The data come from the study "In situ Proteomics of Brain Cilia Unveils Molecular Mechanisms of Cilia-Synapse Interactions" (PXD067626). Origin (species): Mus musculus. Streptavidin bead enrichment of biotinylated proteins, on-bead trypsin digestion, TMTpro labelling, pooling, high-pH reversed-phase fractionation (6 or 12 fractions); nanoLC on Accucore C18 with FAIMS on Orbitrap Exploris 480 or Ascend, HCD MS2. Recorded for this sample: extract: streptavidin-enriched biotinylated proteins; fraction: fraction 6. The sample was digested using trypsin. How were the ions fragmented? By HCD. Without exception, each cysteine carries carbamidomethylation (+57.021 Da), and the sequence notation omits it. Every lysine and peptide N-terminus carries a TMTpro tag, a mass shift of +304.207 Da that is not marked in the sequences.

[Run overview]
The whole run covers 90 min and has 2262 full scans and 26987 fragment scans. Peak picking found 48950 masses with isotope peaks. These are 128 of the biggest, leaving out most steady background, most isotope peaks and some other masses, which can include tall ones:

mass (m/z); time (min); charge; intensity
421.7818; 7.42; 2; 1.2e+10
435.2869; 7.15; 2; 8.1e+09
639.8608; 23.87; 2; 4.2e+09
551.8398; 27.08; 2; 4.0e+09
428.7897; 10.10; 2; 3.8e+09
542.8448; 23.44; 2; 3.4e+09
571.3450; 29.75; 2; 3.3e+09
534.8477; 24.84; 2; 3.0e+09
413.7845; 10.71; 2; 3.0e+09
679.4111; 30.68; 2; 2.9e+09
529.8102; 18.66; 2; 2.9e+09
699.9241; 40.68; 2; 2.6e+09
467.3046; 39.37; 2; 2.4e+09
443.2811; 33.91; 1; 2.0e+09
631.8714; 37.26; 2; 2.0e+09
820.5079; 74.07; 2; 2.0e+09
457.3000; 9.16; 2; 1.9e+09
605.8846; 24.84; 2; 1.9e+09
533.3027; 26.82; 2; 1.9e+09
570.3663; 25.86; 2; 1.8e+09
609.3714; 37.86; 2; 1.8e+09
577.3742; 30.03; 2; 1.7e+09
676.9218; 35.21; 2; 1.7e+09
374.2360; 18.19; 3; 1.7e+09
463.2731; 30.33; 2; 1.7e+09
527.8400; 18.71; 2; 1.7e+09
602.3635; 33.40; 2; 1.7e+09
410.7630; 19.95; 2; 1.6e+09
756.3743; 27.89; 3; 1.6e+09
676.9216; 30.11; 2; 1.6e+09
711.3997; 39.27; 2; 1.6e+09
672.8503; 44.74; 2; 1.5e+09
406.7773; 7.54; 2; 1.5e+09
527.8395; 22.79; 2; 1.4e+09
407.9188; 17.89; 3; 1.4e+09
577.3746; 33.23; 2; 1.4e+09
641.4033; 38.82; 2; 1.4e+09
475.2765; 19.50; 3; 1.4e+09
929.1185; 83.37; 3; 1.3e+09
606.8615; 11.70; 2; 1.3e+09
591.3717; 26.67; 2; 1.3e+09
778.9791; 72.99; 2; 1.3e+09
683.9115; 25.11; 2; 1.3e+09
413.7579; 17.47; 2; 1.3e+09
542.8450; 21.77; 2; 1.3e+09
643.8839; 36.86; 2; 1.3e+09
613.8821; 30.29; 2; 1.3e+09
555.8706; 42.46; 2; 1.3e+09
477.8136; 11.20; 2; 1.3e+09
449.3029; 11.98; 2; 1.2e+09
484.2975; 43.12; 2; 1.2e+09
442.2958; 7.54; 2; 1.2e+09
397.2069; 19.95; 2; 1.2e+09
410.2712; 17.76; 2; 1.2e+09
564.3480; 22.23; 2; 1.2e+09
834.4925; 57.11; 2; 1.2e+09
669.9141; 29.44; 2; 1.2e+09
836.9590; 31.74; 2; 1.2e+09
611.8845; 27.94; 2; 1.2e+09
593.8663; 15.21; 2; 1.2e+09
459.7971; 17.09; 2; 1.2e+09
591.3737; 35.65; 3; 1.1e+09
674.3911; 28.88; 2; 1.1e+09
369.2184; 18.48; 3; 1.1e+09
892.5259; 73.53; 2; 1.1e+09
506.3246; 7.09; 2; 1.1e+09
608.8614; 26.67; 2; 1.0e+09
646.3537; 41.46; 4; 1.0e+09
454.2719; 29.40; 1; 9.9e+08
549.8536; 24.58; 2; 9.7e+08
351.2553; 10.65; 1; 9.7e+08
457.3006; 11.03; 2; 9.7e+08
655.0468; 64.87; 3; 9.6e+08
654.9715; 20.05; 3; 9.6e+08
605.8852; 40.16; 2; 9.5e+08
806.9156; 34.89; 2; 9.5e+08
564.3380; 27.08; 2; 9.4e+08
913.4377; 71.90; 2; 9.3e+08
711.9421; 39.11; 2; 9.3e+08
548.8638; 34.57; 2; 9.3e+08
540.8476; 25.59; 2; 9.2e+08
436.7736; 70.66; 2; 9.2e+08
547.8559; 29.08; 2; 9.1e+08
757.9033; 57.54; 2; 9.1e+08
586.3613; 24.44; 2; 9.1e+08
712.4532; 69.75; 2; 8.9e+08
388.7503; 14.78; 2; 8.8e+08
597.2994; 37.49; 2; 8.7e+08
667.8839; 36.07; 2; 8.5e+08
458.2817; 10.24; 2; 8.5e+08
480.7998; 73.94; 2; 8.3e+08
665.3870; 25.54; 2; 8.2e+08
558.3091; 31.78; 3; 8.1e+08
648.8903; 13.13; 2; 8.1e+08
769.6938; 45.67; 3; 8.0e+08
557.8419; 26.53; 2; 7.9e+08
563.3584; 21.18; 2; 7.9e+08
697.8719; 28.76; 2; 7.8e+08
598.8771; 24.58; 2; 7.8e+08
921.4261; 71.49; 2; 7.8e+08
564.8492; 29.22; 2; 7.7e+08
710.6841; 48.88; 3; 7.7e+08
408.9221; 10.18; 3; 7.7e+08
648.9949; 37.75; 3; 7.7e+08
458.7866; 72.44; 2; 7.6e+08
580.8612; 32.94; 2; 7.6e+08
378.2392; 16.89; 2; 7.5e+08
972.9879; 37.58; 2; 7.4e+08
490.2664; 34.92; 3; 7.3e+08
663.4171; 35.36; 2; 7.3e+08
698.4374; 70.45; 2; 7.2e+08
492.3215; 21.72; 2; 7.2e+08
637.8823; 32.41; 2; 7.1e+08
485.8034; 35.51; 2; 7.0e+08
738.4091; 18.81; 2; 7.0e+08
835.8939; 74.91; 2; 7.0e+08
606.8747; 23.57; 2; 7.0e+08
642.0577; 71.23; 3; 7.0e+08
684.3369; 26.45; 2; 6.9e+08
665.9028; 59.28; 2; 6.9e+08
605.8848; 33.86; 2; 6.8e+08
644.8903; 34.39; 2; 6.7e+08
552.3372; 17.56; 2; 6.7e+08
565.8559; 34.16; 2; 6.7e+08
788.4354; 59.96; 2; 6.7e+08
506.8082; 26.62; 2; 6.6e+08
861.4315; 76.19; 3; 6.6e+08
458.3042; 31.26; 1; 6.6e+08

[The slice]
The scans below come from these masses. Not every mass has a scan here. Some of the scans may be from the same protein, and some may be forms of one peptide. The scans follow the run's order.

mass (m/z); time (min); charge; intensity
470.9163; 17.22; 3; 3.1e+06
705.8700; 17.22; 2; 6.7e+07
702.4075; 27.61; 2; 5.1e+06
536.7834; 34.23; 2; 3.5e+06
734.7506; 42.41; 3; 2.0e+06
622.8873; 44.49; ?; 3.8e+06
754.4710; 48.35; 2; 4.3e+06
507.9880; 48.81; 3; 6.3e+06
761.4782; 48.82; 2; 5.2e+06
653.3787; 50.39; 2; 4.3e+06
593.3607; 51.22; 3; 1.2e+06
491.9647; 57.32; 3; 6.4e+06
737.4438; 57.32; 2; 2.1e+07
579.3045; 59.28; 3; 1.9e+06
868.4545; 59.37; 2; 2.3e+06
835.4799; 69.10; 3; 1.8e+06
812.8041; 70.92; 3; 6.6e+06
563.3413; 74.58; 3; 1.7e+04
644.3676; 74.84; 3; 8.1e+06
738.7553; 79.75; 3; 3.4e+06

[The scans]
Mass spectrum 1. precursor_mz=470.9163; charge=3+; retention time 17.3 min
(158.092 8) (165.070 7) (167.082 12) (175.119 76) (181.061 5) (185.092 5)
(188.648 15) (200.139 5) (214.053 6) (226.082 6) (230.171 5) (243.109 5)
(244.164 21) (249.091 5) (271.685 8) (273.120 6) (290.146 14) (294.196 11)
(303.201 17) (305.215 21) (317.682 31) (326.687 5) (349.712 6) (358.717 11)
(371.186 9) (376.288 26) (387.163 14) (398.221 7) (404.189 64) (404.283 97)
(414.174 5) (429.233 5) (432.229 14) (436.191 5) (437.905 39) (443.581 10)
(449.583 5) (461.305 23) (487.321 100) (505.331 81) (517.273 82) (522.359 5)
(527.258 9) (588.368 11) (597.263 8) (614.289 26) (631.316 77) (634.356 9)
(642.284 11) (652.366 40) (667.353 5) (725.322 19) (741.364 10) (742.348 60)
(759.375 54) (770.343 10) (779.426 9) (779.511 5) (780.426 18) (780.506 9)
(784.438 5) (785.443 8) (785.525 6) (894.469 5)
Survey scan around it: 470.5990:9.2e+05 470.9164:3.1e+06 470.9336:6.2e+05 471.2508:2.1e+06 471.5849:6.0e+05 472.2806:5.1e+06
Matches:
1. VTM(ox)QNLNDR (firm, 99%)
Labelled peaks: 158.092 (y1-NH3); 175.119 (y1); 243.109 (internal QN); 249.091 (internal TM(ox)); 273.120 (y2-NH3); 290.146 (y2); 305.215 (cleaved tag); 371.186 (y6-H2O^2); 376.288 (a1); 387.163 (y3-NH3); 404.189 (y3); 404.283 (b1); 449.583 (precursor-CH4SO^3); 487.321 (b2-H2O); 505.331 (b2); 517.273 (y4); 588.368 (b3-CH4SO); 614.289 (y5-NH3); 631.316 (y5); 634.356 (b3-H2O); 652.366 (b3); 741.364 (y6-H2O); 742.348 (y6-NH3); 759.375 (y6); 780.426 (b4); 894.469 (b5)

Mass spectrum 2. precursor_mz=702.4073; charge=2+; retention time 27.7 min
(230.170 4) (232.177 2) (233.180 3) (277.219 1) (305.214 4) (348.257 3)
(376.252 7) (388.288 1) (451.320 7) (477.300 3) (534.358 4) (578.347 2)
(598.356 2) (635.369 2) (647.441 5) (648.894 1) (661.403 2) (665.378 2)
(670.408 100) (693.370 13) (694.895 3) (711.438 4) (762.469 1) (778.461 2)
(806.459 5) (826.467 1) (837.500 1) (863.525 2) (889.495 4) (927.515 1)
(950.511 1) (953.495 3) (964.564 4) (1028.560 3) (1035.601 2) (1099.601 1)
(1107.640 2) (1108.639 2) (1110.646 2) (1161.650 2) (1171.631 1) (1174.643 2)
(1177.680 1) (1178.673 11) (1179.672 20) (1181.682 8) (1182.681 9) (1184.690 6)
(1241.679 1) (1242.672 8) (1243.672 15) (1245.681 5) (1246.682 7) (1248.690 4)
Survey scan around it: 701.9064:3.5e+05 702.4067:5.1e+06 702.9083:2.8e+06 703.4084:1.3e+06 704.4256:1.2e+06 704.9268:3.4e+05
Matches:
1. ATM(ox)LTDK (good, 90%)
Labelled peaks: 305.214 (cleaved tag); 348.257 (a1); 376.252 (b1); 451.320 (y1); 477.300 (b2); 670.408 (precursor-CH4SO^2); 762.469 (y4-H2O); 889.495 (b6-CH4SO); 927.515 (y5); 953.495 (b6); 964.564 (y6-CH4SO); 1028.560 (y6)

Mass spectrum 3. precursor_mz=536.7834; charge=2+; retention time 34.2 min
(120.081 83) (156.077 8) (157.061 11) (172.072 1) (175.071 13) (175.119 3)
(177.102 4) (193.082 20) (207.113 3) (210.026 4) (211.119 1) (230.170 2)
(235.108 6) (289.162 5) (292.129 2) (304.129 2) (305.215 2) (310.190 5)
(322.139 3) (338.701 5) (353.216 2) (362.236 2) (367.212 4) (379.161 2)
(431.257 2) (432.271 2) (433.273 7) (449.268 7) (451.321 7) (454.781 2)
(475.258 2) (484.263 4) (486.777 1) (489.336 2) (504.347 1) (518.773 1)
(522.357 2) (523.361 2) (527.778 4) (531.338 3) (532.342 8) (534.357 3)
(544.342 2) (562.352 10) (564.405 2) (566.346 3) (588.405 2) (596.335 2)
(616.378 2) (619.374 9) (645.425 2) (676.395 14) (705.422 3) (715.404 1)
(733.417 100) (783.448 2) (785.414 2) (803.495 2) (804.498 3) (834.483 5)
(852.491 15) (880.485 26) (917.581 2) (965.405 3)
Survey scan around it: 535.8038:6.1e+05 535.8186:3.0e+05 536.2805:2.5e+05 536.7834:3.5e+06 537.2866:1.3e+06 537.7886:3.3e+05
Matches:
1. GSLGGGFSS (firm, 99%)
Labelled peaks: 120.081 (imm. F); 172.072 (internal GGG); 175.071 (y2-H2O); 193.082 (y2); 207.113 (internal FS-CO); 235.108 (internal FS); 292.129 (internal GFS); 305.215 (cleaved tag); 322.139 (y3-H2O); 362.236 (b1); 379.161 (y4-H2O); 431.257 (b2-H2O); 449.268 (b2); 527.778 (precursor-H2O^2); 534.357 (a3); 544.342 (b3-H2O); 562.352 (b3); 619.374 (b4); 676.395 (b5); 705.422 (a6); 715.404 (b6-H2O); 733.417 (b6); 852.491 (a7); 880.485 (b7)

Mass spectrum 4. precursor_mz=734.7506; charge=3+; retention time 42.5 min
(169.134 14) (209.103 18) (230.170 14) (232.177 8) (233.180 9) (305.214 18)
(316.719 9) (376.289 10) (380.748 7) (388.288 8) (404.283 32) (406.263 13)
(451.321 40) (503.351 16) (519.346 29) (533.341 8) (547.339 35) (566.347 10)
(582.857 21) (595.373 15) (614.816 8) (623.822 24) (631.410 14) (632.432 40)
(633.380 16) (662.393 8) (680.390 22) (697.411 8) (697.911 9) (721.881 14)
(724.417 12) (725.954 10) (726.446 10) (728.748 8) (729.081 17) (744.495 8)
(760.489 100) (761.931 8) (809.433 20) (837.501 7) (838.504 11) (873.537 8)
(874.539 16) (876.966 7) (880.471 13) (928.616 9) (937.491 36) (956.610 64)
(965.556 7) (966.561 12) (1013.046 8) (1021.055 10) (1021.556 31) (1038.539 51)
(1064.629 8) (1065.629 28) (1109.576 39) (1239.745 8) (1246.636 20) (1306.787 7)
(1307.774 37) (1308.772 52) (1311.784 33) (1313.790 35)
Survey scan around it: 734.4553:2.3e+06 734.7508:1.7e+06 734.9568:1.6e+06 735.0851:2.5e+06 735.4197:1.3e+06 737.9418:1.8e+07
Matches:
1. TLLQPVHATGAENDK (firm, 99%)
Labelled peaks: 209.103 (internal HA); 305.214 (cleaved tag); 406.263 (b1); 451.321 (y1); 519.346 (b2); 547.339 (b7^2); 566.347 (y2); 582.857 (b8^2); 614.816 (y9-H2O^2); 623.822 (y9^2); 632.432 (b3); 633.380 (b9^2); 680.390 (y3); 697.411 (b11^2); 697.911 (b11^2 iso1); 721.881 (y11^2); 728.748 (precursor-H2O^3); 729.081 (precursor-NH3^3); 760.489 (b4); 761.931 (b12^2); 809.433 (y4); 880.471 (y5); 928.616 (a6); 937.491 (y6); 956.610 (b6); 1038.539 (y7); 1109.576 (y8); 1246.636 (y9)

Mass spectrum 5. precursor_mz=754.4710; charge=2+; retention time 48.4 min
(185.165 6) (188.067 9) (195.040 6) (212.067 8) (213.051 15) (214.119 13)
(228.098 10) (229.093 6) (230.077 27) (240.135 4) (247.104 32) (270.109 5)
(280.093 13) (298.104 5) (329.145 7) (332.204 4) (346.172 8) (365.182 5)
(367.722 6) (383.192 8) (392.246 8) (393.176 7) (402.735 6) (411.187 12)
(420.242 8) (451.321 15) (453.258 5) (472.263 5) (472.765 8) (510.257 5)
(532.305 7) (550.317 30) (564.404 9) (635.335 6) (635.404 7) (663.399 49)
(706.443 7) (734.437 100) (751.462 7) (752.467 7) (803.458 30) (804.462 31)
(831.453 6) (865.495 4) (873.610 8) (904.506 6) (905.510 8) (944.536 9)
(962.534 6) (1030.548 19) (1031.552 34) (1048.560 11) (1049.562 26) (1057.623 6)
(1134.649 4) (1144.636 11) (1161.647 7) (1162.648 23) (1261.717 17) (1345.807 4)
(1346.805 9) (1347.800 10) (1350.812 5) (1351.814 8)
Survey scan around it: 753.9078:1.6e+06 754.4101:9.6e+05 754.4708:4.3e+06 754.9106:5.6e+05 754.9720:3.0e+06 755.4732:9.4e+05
Matches:
1. DQSPVILK (good, 90%)
Labelled peaks: 392.246 (a1); 420.242 (b1); 451.321 (y1); 564.404 (y2); 635.335 (b3); 803.458 (a5); 831.453 (b5); 873.610 (y5); 944.536 (b6); 1057.623 (b7)

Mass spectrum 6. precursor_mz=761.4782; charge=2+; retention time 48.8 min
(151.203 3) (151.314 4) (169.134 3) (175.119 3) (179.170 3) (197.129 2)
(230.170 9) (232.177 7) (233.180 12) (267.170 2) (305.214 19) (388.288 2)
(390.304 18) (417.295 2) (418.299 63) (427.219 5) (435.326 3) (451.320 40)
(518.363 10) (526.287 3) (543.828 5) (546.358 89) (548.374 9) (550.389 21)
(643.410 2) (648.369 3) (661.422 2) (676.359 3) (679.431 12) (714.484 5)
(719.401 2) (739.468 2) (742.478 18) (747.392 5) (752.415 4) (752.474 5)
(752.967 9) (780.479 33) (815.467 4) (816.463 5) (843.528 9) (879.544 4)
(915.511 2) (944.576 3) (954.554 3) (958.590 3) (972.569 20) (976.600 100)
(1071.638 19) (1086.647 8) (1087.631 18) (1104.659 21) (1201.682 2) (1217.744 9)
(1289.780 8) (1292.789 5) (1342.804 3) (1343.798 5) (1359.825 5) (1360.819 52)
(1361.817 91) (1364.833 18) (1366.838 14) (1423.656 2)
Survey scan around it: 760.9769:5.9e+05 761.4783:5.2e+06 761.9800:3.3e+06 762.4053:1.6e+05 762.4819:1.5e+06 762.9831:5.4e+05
Matches:
1. LQPVTEVK (firm, 99%)
Labelled peaks: 169.134 (internal PV-CO); 197.129 (internal PV); 305.214 (cleaved tag); 390.304 (a1); 418.299 (b1); 427.219 (internal PVTE); 451.320 (y1); 518.363 (a2); 526.287 (internal PVTEV); 543.828 (y7-H2O^2); 546.358 (b2); 550.389 (y2); 643.410 (b3); 661.422 (y3-H2O); 679.431 (y3); 714.484 (a4); 742.478 (b4); 752.474 (precursor-H2O^2); 752.967 (precursor-NH3^2); 780.479 (y4); 843.528 (b5); 879.544 (y5); 944.576 (a6); 954.554 (b6-H2O); 958.590 (y6-H2O); 972.569 (b6); 976.600 (y6); 1071.638 (b7); 1086.647 (y7-H2O); 1087.631 (y7-NH3); 1104.659 (y7)

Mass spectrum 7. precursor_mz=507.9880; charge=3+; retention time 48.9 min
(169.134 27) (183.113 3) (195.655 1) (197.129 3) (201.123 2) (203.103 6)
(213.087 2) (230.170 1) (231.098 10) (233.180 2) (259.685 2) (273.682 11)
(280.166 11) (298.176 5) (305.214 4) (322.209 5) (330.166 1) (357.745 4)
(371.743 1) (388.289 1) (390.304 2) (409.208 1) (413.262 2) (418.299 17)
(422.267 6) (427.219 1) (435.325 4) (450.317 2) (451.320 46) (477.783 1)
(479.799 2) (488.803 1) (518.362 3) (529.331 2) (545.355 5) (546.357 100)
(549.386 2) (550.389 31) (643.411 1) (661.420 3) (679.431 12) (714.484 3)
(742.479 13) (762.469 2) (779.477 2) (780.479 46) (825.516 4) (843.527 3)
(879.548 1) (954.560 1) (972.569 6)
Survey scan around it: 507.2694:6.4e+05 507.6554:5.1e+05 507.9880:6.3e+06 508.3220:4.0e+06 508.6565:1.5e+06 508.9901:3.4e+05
Same neutral mass as scan 6, in a different charge state and at about the same time. Shared peaks include that scan's b4, b5, b6, y1, y2, y3, y4 and y5.
Matches:
1. LQPVTEVK (firm, 99%)
Labelled peaks: 169.134 (internal PV-CO); 183.113 (internal VT-H2O); 197.129 (internal PV); 201.123 (internal VT); 203.103 (internal TE-CO); 213.087 (internal TE-H2O); 231.098 (internal TE); 280.166 (internal PVT-H2O); 298.176 (internal PVT); 305.214 (cleaved tag); 330.166 (internal VTE); 390.304 (a1); 418.299 (b1); 427.219 (internal PVTE); 451.320 (y1); 479.799 (y6-H2O^2); 488.803 (y6^2); 518.362 (a2); 529.331 (b2-NH3); 546.357 (b2); 550.389 (y2); 643.411 (b3); 661.420 (y3-H2O); 679.431 (y3); 714.484 (a4); 742.479 (b4); 762.469 (y4-H2O); 780.479 (y4); 825.516 (b5-H2O); 843.527 (b5); 879.548 (y5); 954.560 (b6-H2O); 972.569 (b6)

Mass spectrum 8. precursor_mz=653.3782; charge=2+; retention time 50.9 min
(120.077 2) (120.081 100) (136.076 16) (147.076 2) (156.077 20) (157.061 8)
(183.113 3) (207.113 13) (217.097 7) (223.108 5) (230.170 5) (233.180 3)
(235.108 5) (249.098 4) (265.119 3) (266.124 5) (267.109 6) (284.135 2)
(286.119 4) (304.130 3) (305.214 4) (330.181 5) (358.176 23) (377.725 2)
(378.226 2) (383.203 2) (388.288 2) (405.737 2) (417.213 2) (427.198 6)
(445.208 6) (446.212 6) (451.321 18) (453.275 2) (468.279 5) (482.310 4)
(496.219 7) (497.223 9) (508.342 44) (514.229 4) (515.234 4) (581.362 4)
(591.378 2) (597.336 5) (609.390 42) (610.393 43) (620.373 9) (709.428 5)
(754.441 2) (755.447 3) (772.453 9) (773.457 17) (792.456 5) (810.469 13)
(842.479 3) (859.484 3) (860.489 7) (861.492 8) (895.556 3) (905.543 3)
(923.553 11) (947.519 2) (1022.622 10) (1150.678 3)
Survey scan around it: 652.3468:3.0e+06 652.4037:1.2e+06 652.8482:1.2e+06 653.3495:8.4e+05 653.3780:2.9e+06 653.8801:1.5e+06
Matches:
1. YLQTIVQH (firm, 99%)
Labelled peaks: 136.076 (imm. Y); 156.077 (y1); 266.124 (y2-H2O); 267.109 (y2-NH3); 284.135 (y2); 305.214 (cleaved tag); 383.203 (y3); 468.279 (b1); 581.362 (b2); 597.336 (y5); 792.456 (b4-H2O); 810.469 (b4); 895.556 (a5); 905.543 (b5-H2O); 923.553 (b5); 1022.622 (b6); 1150.678 (b7)

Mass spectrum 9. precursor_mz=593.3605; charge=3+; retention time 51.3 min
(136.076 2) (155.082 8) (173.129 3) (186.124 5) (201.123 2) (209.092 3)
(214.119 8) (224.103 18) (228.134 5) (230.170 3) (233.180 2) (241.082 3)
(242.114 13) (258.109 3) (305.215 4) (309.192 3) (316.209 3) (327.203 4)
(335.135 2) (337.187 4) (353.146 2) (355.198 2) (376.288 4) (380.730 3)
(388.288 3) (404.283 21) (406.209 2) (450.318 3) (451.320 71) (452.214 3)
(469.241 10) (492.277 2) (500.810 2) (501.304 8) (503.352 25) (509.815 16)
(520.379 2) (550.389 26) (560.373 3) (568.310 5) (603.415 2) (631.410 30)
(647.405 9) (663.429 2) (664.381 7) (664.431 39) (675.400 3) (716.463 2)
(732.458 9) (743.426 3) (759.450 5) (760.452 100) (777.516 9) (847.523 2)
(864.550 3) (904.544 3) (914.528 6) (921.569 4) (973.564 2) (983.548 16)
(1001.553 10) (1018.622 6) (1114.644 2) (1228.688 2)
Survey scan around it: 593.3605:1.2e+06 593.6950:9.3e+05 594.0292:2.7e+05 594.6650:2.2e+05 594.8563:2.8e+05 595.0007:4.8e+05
Matches:
1. VVQEPGSLNVK (firm, 99%)
Labelled peaks: 155.082 (internal PG); 173.129 (internal SL-CO); 186.124 (internal NV-CO); 201.123 (internal SL); 214.119 (internal NV); 224.103 (internal PGS-H2O); 228.134 (internal VQ); 242.114 (internal PGS); 258.109 (internal QE); 305.215 (cleaved tag); 327.203 (internal LNV); 355.198 (internal PGSL); 376.288 (a1); 404.283 (b1); 451.320 (y1); 469.241 (internal PGSLN); 500.810 (y7-H2O^2); 501.304 (y7-NH3^2); 503.352 (b2); 509.815 (y7^2); 550.389 (y2); 568.310 (internal PGSLNV); 603.415 (a3); 631.410 (b3); 647.405 (y3-NH3); 664.431 (y3); 732.458 (a4); 743.426 (b4-NH3); 760.452 (b4); 777.516 (y4); 847.523 (y5-NH3); 864.550 (y5); 904.544 (y6-NH3); 914.528 (b6); 921.569 (y6); 973.564 (a7); 983.548 (b7-H2O); 1001.553 (b7); 1018.622 (y7); 1114.644 (b8); 1228.688 (b9)

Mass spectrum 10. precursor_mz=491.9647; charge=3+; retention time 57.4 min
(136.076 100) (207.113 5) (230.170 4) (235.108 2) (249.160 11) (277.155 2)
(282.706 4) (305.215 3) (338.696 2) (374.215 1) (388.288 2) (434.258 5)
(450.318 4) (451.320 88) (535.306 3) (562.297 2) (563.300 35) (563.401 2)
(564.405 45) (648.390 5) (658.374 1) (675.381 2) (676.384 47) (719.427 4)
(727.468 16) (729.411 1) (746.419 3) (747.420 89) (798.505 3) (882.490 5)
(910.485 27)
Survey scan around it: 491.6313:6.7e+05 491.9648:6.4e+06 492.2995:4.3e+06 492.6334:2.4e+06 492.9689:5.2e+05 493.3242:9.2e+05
Matches:
1. EELAYLK (firm, 99%)
Labelled peaks: 136.076 (imm. Y); 207.113 (internal AY-CO); 235.108 (internal AY); 249.160 (internal YL-CO); 277.155 (internal YL); 282.706 (y2^2); 305.215 (cleaved tag); 434.258 (b1); 451.320 (y1); 535.306 (a2); 563.300 (b2); 564.405 (y2); 648.390 (a3); 658.374 (b3-H2O); 676.384 (b3); 719.427 (a4); 727.468 (y3); 729.411 (b4-H2O); 747.420 (b4); 798.505 (y4); 882.490 (a5); 910.485 (b5)

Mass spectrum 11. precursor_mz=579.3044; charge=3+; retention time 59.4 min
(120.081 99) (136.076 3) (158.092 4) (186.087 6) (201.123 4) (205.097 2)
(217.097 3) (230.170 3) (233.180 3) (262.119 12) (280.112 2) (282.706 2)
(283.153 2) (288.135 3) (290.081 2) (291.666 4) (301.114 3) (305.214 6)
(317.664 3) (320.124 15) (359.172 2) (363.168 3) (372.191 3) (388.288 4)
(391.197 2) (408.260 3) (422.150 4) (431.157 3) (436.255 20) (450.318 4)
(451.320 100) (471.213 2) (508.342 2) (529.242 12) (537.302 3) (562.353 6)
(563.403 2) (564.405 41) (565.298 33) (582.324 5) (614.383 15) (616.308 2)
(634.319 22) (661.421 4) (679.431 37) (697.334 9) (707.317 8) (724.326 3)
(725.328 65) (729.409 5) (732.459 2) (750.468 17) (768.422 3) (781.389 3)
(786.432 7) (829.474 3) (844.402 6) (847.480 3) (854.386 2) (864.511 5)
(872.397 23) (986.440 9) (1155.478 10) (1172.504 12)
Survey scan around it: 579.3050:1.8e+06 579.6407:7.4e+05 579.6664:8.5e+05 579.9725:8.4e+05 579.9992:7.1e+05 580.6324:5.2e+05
Matches:
1. MECFNADLK (firm, 99%)
Labelled peaks: 120.081 (imm. F); 158.092 (internal NA-CO); 186.087 (internal NA); 262.119 (internal FN); 282.706 (y2^2); 290.081 (internal EC); 301.114 (internal NAD); 305.214 (cleaved tag); 408.260 (a1); 422.150 (internal CFN); 436.255 (b1); 451.320 (y1); 537.302 (a2); 564.405 (y2); 565.298 (b2); 661.421 (y3-H2O); 679.431 (y3); 697.334 (a3); 707.317 (b3-H2O); 725.328 (b3); 732.459 (y4-H2O); 750.468 (y4); 844.402 (a4); 847.480 (y5-NH3); 854.386 (b4-H2O); 864.511 (y5); 872.397 (b4); 986.440 (b5); 1155.478 (b7-NH3); 1172.504 (b7)

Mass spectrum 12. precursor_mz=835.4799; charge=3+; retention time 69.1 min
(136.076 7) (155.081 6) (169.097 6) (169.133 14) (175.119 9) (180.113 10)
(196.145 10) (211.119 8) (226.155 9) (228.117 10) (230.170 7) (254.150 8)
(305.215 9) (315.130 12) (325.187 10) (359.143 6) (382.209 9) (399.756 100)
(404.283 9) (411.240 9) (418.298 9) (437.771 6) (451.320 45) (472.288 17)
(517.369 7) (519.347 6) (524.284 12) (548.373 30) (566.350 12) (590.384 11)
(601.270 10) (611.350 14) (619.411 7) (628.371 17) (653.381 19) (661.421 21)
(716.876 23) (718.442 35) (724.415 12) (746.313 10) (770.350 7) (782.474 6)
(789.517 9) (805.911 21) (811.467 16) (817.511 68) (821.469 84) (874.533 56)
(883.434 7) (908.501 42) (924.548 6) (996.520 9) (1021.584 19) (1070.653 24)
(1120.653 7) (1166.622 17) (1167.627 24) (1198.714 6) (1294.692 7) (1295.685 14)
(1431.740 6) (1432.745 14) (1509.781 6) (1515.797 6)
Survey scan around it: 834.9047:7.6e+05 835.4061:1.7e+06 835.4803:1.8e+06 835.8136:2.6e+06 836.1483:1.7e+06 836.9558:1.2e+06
Matches:
1. LTAAGVGPVQGEVLSPASDK (firm, 99%)
Labelled peaks: 155.081 (internal GP); 169.097 (internal PA); 254.150 (internal VGP); 305.215 (cleaved tag); 315.130 (internal QGE); 325.187 (internal PVQ); 382.209 (internal GPVQ); 411.240 (y5^2); 418.298 (b1); 451.320 (y1); 519.347 (b2); 566.350 (y2); 590.384 (b3); 653.381 (y3); 661.421 (b4); 718.442 (b5); 724.415 (y4); 789.517 (a6); 817.511 (b6); 821.469 (y5); 874.533 (b7); 908.501 (y6); 1021.584 (y7); 1070.653 (b9); 1120.653 (y8); 1198.714 (b10)

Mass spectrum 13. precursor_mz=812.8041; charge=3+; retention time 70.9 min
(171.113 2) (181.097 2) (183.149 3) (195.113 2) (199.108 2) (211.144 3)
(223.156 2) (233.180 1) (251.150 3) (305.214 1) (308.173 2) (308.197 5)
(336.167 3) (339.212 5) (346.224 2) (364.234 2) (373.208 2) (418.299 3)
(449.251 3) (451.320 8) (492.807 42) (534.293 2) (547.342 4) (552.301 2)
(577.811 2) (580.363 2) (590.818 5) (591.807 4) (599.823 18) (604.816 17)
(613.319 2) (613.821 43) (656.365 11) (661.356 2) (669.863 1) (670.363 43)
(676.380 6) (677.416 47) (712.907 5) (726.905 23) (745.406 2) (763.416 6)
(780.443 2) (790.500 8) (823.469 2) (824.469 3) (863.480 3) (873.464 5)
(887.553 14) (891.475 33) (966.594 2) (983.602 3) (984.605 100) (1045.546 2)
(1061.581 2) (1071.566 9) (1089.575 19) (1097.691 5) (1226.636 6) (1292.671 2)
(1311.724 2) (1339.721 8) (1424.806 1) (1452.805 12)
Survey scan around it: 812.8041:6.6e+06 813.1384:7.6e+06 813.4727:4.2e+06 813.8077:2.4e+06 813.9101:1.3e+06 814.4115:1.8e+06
Matches:
1. LEESQPTHLIPPLPEK (firm, 99%)
Labelled peaks: 171.113 (internal PT-CO); 181.097 (internal PT-H2O); 183.149 (internal IP-CO); 195.113 (internal PP); 199.108 (internal PT); 211.144 (internal IP); 223.156 (internal HL-CO); 251.150 (internal HL); 305.214 (cleaved tag); 308.197 (internal IPP); 336.167 (internal PTH); 339.212 (y3^2); 364.234 (internal HLI); 418.299 (b1); 449.251 (internal PTHL); 451.320 (y1); 492.807 (y6^2); 534.293 (internal PPLPE); 547.342 (b2); 580.363 (y2); 604.816 (b8-H2O^2); 613.821 (b8^2); 661.356 (b9-H2O^2); 670.363 (b9^2); 676.380 (b3); 677.416 (y3); 726.905 (b10^2); 745.406 (b4-H2O); 763.416 (b4); 790.500 (y4); 863.480 (a5); 873.464 (b5-H2O); 887.553 (y5); 891.475 (b5); 966.594 (y6-H2O); 984.605 (y6); 1061.581 (a7); 1071.566 (b7-H2O); 1089.575 (b7); 1097.691 (y7); 1226.636 (b8); 1311.724 (a9); 1339.721 (b9); 1424.806 (a10); 1452.805 (b10)

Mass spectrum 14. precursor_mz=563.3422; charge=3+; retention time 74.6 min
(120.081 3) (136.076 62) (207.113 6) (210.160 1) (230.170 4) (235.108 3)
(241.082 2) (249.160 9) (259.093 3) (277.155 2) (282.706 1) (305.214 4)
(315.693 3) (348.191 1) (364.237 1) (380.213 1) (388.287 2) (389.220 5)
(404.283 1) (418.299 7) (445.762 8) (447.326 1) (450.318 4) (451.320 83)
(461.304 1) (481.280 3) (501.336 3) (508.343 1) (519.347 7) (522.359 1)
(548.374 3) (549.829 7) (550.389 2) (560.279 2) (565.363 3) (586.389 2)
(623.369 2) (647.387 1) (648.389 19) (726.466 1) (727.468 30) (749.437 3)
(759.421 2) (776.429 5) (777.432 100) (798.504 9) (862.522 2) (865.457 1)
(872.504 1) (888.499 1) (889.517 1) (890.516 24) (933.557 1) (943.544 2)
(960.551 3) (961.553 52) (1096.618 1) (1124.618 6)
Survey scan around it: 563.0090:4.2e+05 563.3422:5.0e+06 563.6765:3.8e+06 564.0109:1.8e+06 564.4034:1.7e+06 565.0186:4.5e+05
Against scan 10, the neutral mass is about 214.13 Da heavier. The peaks in common include that scan's y1, y2^2, y3 and y4. Moved by the same mass: scan 10's b1 to 648.389 (b3 here), b2 to 777.432 (b4 here), b3 to 890.516 (b5 here), b4 to 961.553 (b6 here), b5 to 1124.618 (b7 here).
Matches:
1. LTEELAYLK (firm, 99%)
Labelled peaks: 136.076 (imm. Y); 207.113 (internal AY-CO); 235.108 (internal AY); 241.082 (internal EE-H2O); 249.160 (internal YL-CO); 259.093 (internal EE); 277.155 (internal YL); 282.706 (y2^2); 305.214 (cleaved tag); 348.191 (internal LAY); 364.237 (y3^2); 418.299 (b1); 451.320 (y1); 501.336 (b2-H2O); 519.347 (b2); 648.389 (b3); 727.468 (y3); 749.437 (a4); 759.421 (b4-H2O); 777.432 (b4); 798.504 (y4); 862.522 (a5); 872.504 (b5-H2O); 890.516 (b5); 933.557 (a6); 943.544 (b6-H2O); 961.553 (b6); 1096.618 (a7); 1124.618 (b7)

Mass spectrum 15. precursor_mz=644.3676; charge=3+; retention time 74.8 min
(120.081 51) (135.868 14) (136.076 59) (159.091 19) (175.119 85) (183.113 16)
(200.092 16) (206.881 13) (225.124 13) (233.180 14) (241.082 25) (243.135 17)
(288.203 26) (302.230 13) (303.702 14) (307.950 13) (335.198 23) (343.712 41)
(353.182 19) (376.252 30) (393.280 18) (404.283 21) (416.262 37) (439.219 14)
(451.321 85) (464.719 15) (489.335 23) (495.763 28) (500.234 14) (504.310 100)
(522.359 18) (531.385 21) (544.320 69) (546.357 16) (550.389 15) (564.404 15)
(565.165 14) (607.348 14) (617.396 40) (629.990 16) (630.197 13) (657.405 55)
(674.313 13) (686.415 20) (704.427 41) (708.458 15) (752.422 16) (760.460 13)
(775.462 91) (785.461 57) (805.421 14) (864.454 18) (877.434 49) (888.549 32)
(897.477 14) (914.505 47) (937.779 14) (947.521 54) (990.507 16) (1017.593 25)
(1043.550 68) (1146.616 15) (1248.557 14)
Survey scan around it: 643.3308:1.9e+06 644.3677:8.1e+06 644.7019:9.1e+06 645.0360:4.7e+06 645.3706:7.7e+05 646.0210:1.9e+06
Matches:
1. AQISALEEQLQQIR (firm, 99%)
Labelled peaks: 175.119 (y1); 225.124 (internal LE-H2O); 243.135 (internal LE); 288.203 (y2); 376.252 (b1); 416.262 (y3); 500.234 (internal LEEQ); 504.310 (b2); 544.320 (y4); 617.396 (b3); 657.405 (y5); 686.415 (b4-H2O); 704.427 (b4); 775.462 (b5); 785.461 (y6); 888.549 (b6); 897.477 (y7-NH3); 914.505 (y7); 1017.593 (b7); 1043.550 (y8)

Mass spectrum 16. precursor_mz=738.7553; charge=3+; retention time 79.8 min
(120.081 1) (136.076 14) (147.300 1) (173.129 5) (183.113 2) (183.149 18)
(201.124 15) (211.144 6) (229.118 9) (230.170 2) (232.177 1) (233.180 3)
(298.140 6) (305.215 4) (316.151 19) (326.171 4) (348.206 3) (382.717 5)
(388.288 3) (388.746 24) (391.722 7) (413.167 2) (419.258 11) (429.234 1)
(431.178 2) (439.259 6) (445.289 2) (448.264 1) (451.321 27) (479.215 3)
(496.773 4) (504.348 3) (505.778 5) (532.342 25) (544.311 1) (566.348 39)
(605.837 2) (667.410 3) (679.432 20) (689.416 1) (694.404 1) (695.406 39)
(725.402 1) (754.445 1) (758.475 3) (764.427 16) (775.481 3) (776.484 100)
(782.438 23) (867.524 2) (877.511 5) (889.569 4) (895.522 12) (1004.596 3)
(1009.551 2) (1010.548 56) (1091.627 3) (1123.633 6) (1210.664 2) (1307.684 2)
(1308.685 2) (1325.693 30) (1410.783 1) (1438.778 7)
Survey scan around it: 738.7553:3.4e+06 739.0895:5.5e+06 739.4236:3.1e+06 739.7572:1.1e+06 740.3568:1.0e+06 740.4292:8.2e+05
Matches:
1. NLYSLDLSDLPLDK (firm, 99%)
Labelled peaks: 136.076 (imm. Y); 173.129 (internal SL-CO); 183.113 (internal SL-H2O); 183.149 (internal LP-CO); 201.124 (internal SL); 211.144 (internal LP); 229.118 (internal LD); 298.140 (internal SLD-H2O); 305.215 (cleaved tag); 316.151 (internal SLD); 326.171 (internal DLP); 388.746 (y4^2); 419.258 (b1); 429.234 (internal SLDL); 431.178 (internal DLSD); 439.259 (internal DLPL); 445.289 (y5^2); 451.321 (y1); 479.215 (internal YSLD); 504.348 (a2); 532.342 (b2); 566.348 (y2); 667.410 (a3); 679.432 (y3); 695.406 (b3); 754.445 (a4); 758.475 (y4-H2O); 764.427 (b4-H2O); 776.484 (y4); 782.438 (b4); 867.524 (a5); 877.511 (b5-H2O); 889.569 (y5); 895.522 (b5); 1004.596 (y6); 1010.548 (b6); 1091.627 (y7); 1123.633 (b7); 1210.664 (b8); 1307.684 (b9-H2O); 1308.685 (b9-H2O iso1); 1325.693 (b9); 1410.783 (a10); 1438.778 (b10)

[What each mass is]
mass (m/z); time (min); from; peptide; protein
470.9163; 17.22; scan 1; VTM(ox)QNLNDR; KRT10 of Homo sapiens (or a close relative), a contaminant
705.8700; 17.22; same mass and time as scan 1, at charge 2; VTM(ox)QNLNDR; KRT10 of Homo sapiens (or a close relative), a contaminant
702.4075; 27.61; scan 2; ATM(ox)LTDK; Ralgapa1
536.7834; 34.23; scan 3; GSLGGGFSS; KRT10 of Homo sapiens (or a close relative), a contaminant
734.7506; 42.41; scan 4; TLLQPVHATGAENDK; Ralgapa1
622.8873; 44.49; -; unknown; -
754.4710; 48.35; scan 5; DQSPVILK; Epb41l1
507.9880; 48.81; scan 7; LQPVTEVK; Ralgapa1
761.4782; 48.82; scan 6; LQPVTEVK; Ralgapa1
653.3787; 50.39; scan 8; YLQTIVQH; Ralgapa1
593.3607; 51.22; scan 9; VVQEPGSLNVK; Fastkd2
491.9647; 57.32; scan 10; EELAYLK; KRT10 of Homo sapiens (or a close relative), a contaminant
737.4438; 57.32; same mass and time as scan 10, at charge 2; EELAYLK; KRT10 of Homo sapiens (or a close relative), a contaminant
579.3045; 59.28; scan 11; MECFNADLK; Snx30
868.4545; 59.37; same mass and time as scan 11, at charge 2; MECFNADLK; Snx30
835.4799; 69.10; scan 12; LTAAGVGPVQGEVLSPASDK; Epb41l1
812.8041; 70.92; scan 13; LEESQPTHLIPPLPEK; Snx30
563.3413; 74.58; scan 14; LTEELAYLK; KRT10 of Homo sapiens (or a close relative), a contaminant
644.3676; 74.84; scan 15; AQISALEEQLQQIR; KRT10 of Homo sapiens (or a close relative), a contaminant
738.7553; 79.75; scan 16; NLYSLDLSDLPLDK; Ralgapa1

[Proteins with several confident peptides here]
- Scans 1, 3, 10, 14 and 15: 5 peptides of Keratin, type I cytoskeletal 10 (KRT10, P13645, Homo sapiens), a common contaminant. These scans cover residues 41-49, 148-156, 276-284 and 409-422 of its 584 residues. 2 of the peptides could also come from a close relative.
- Scans 2, 4, 6, 7, 8 and 16: 5 peptides of Ral GTPase-activating protein subunit alpha-1 (Ralgapa1, Q6GYP7). These scans cover residues 675-688, 1133-1139, 1405-1419, 1486-1493 and 1999-2006 of its 2035 residues.
- Scans 5 and 12: 2 peptides of Erythrocyte membrane protein band 4.1 like 1 (Epb41l1, E9PV14). These scans cover residues 699-718 and 1008-1015 of its 1556 residues.
- Scans 11 and 13: 2 peptides of Sorting nexin-30 (Snx30, Q8CE50). These scans cover residues 143-158 and 379-387 of its 437 residues.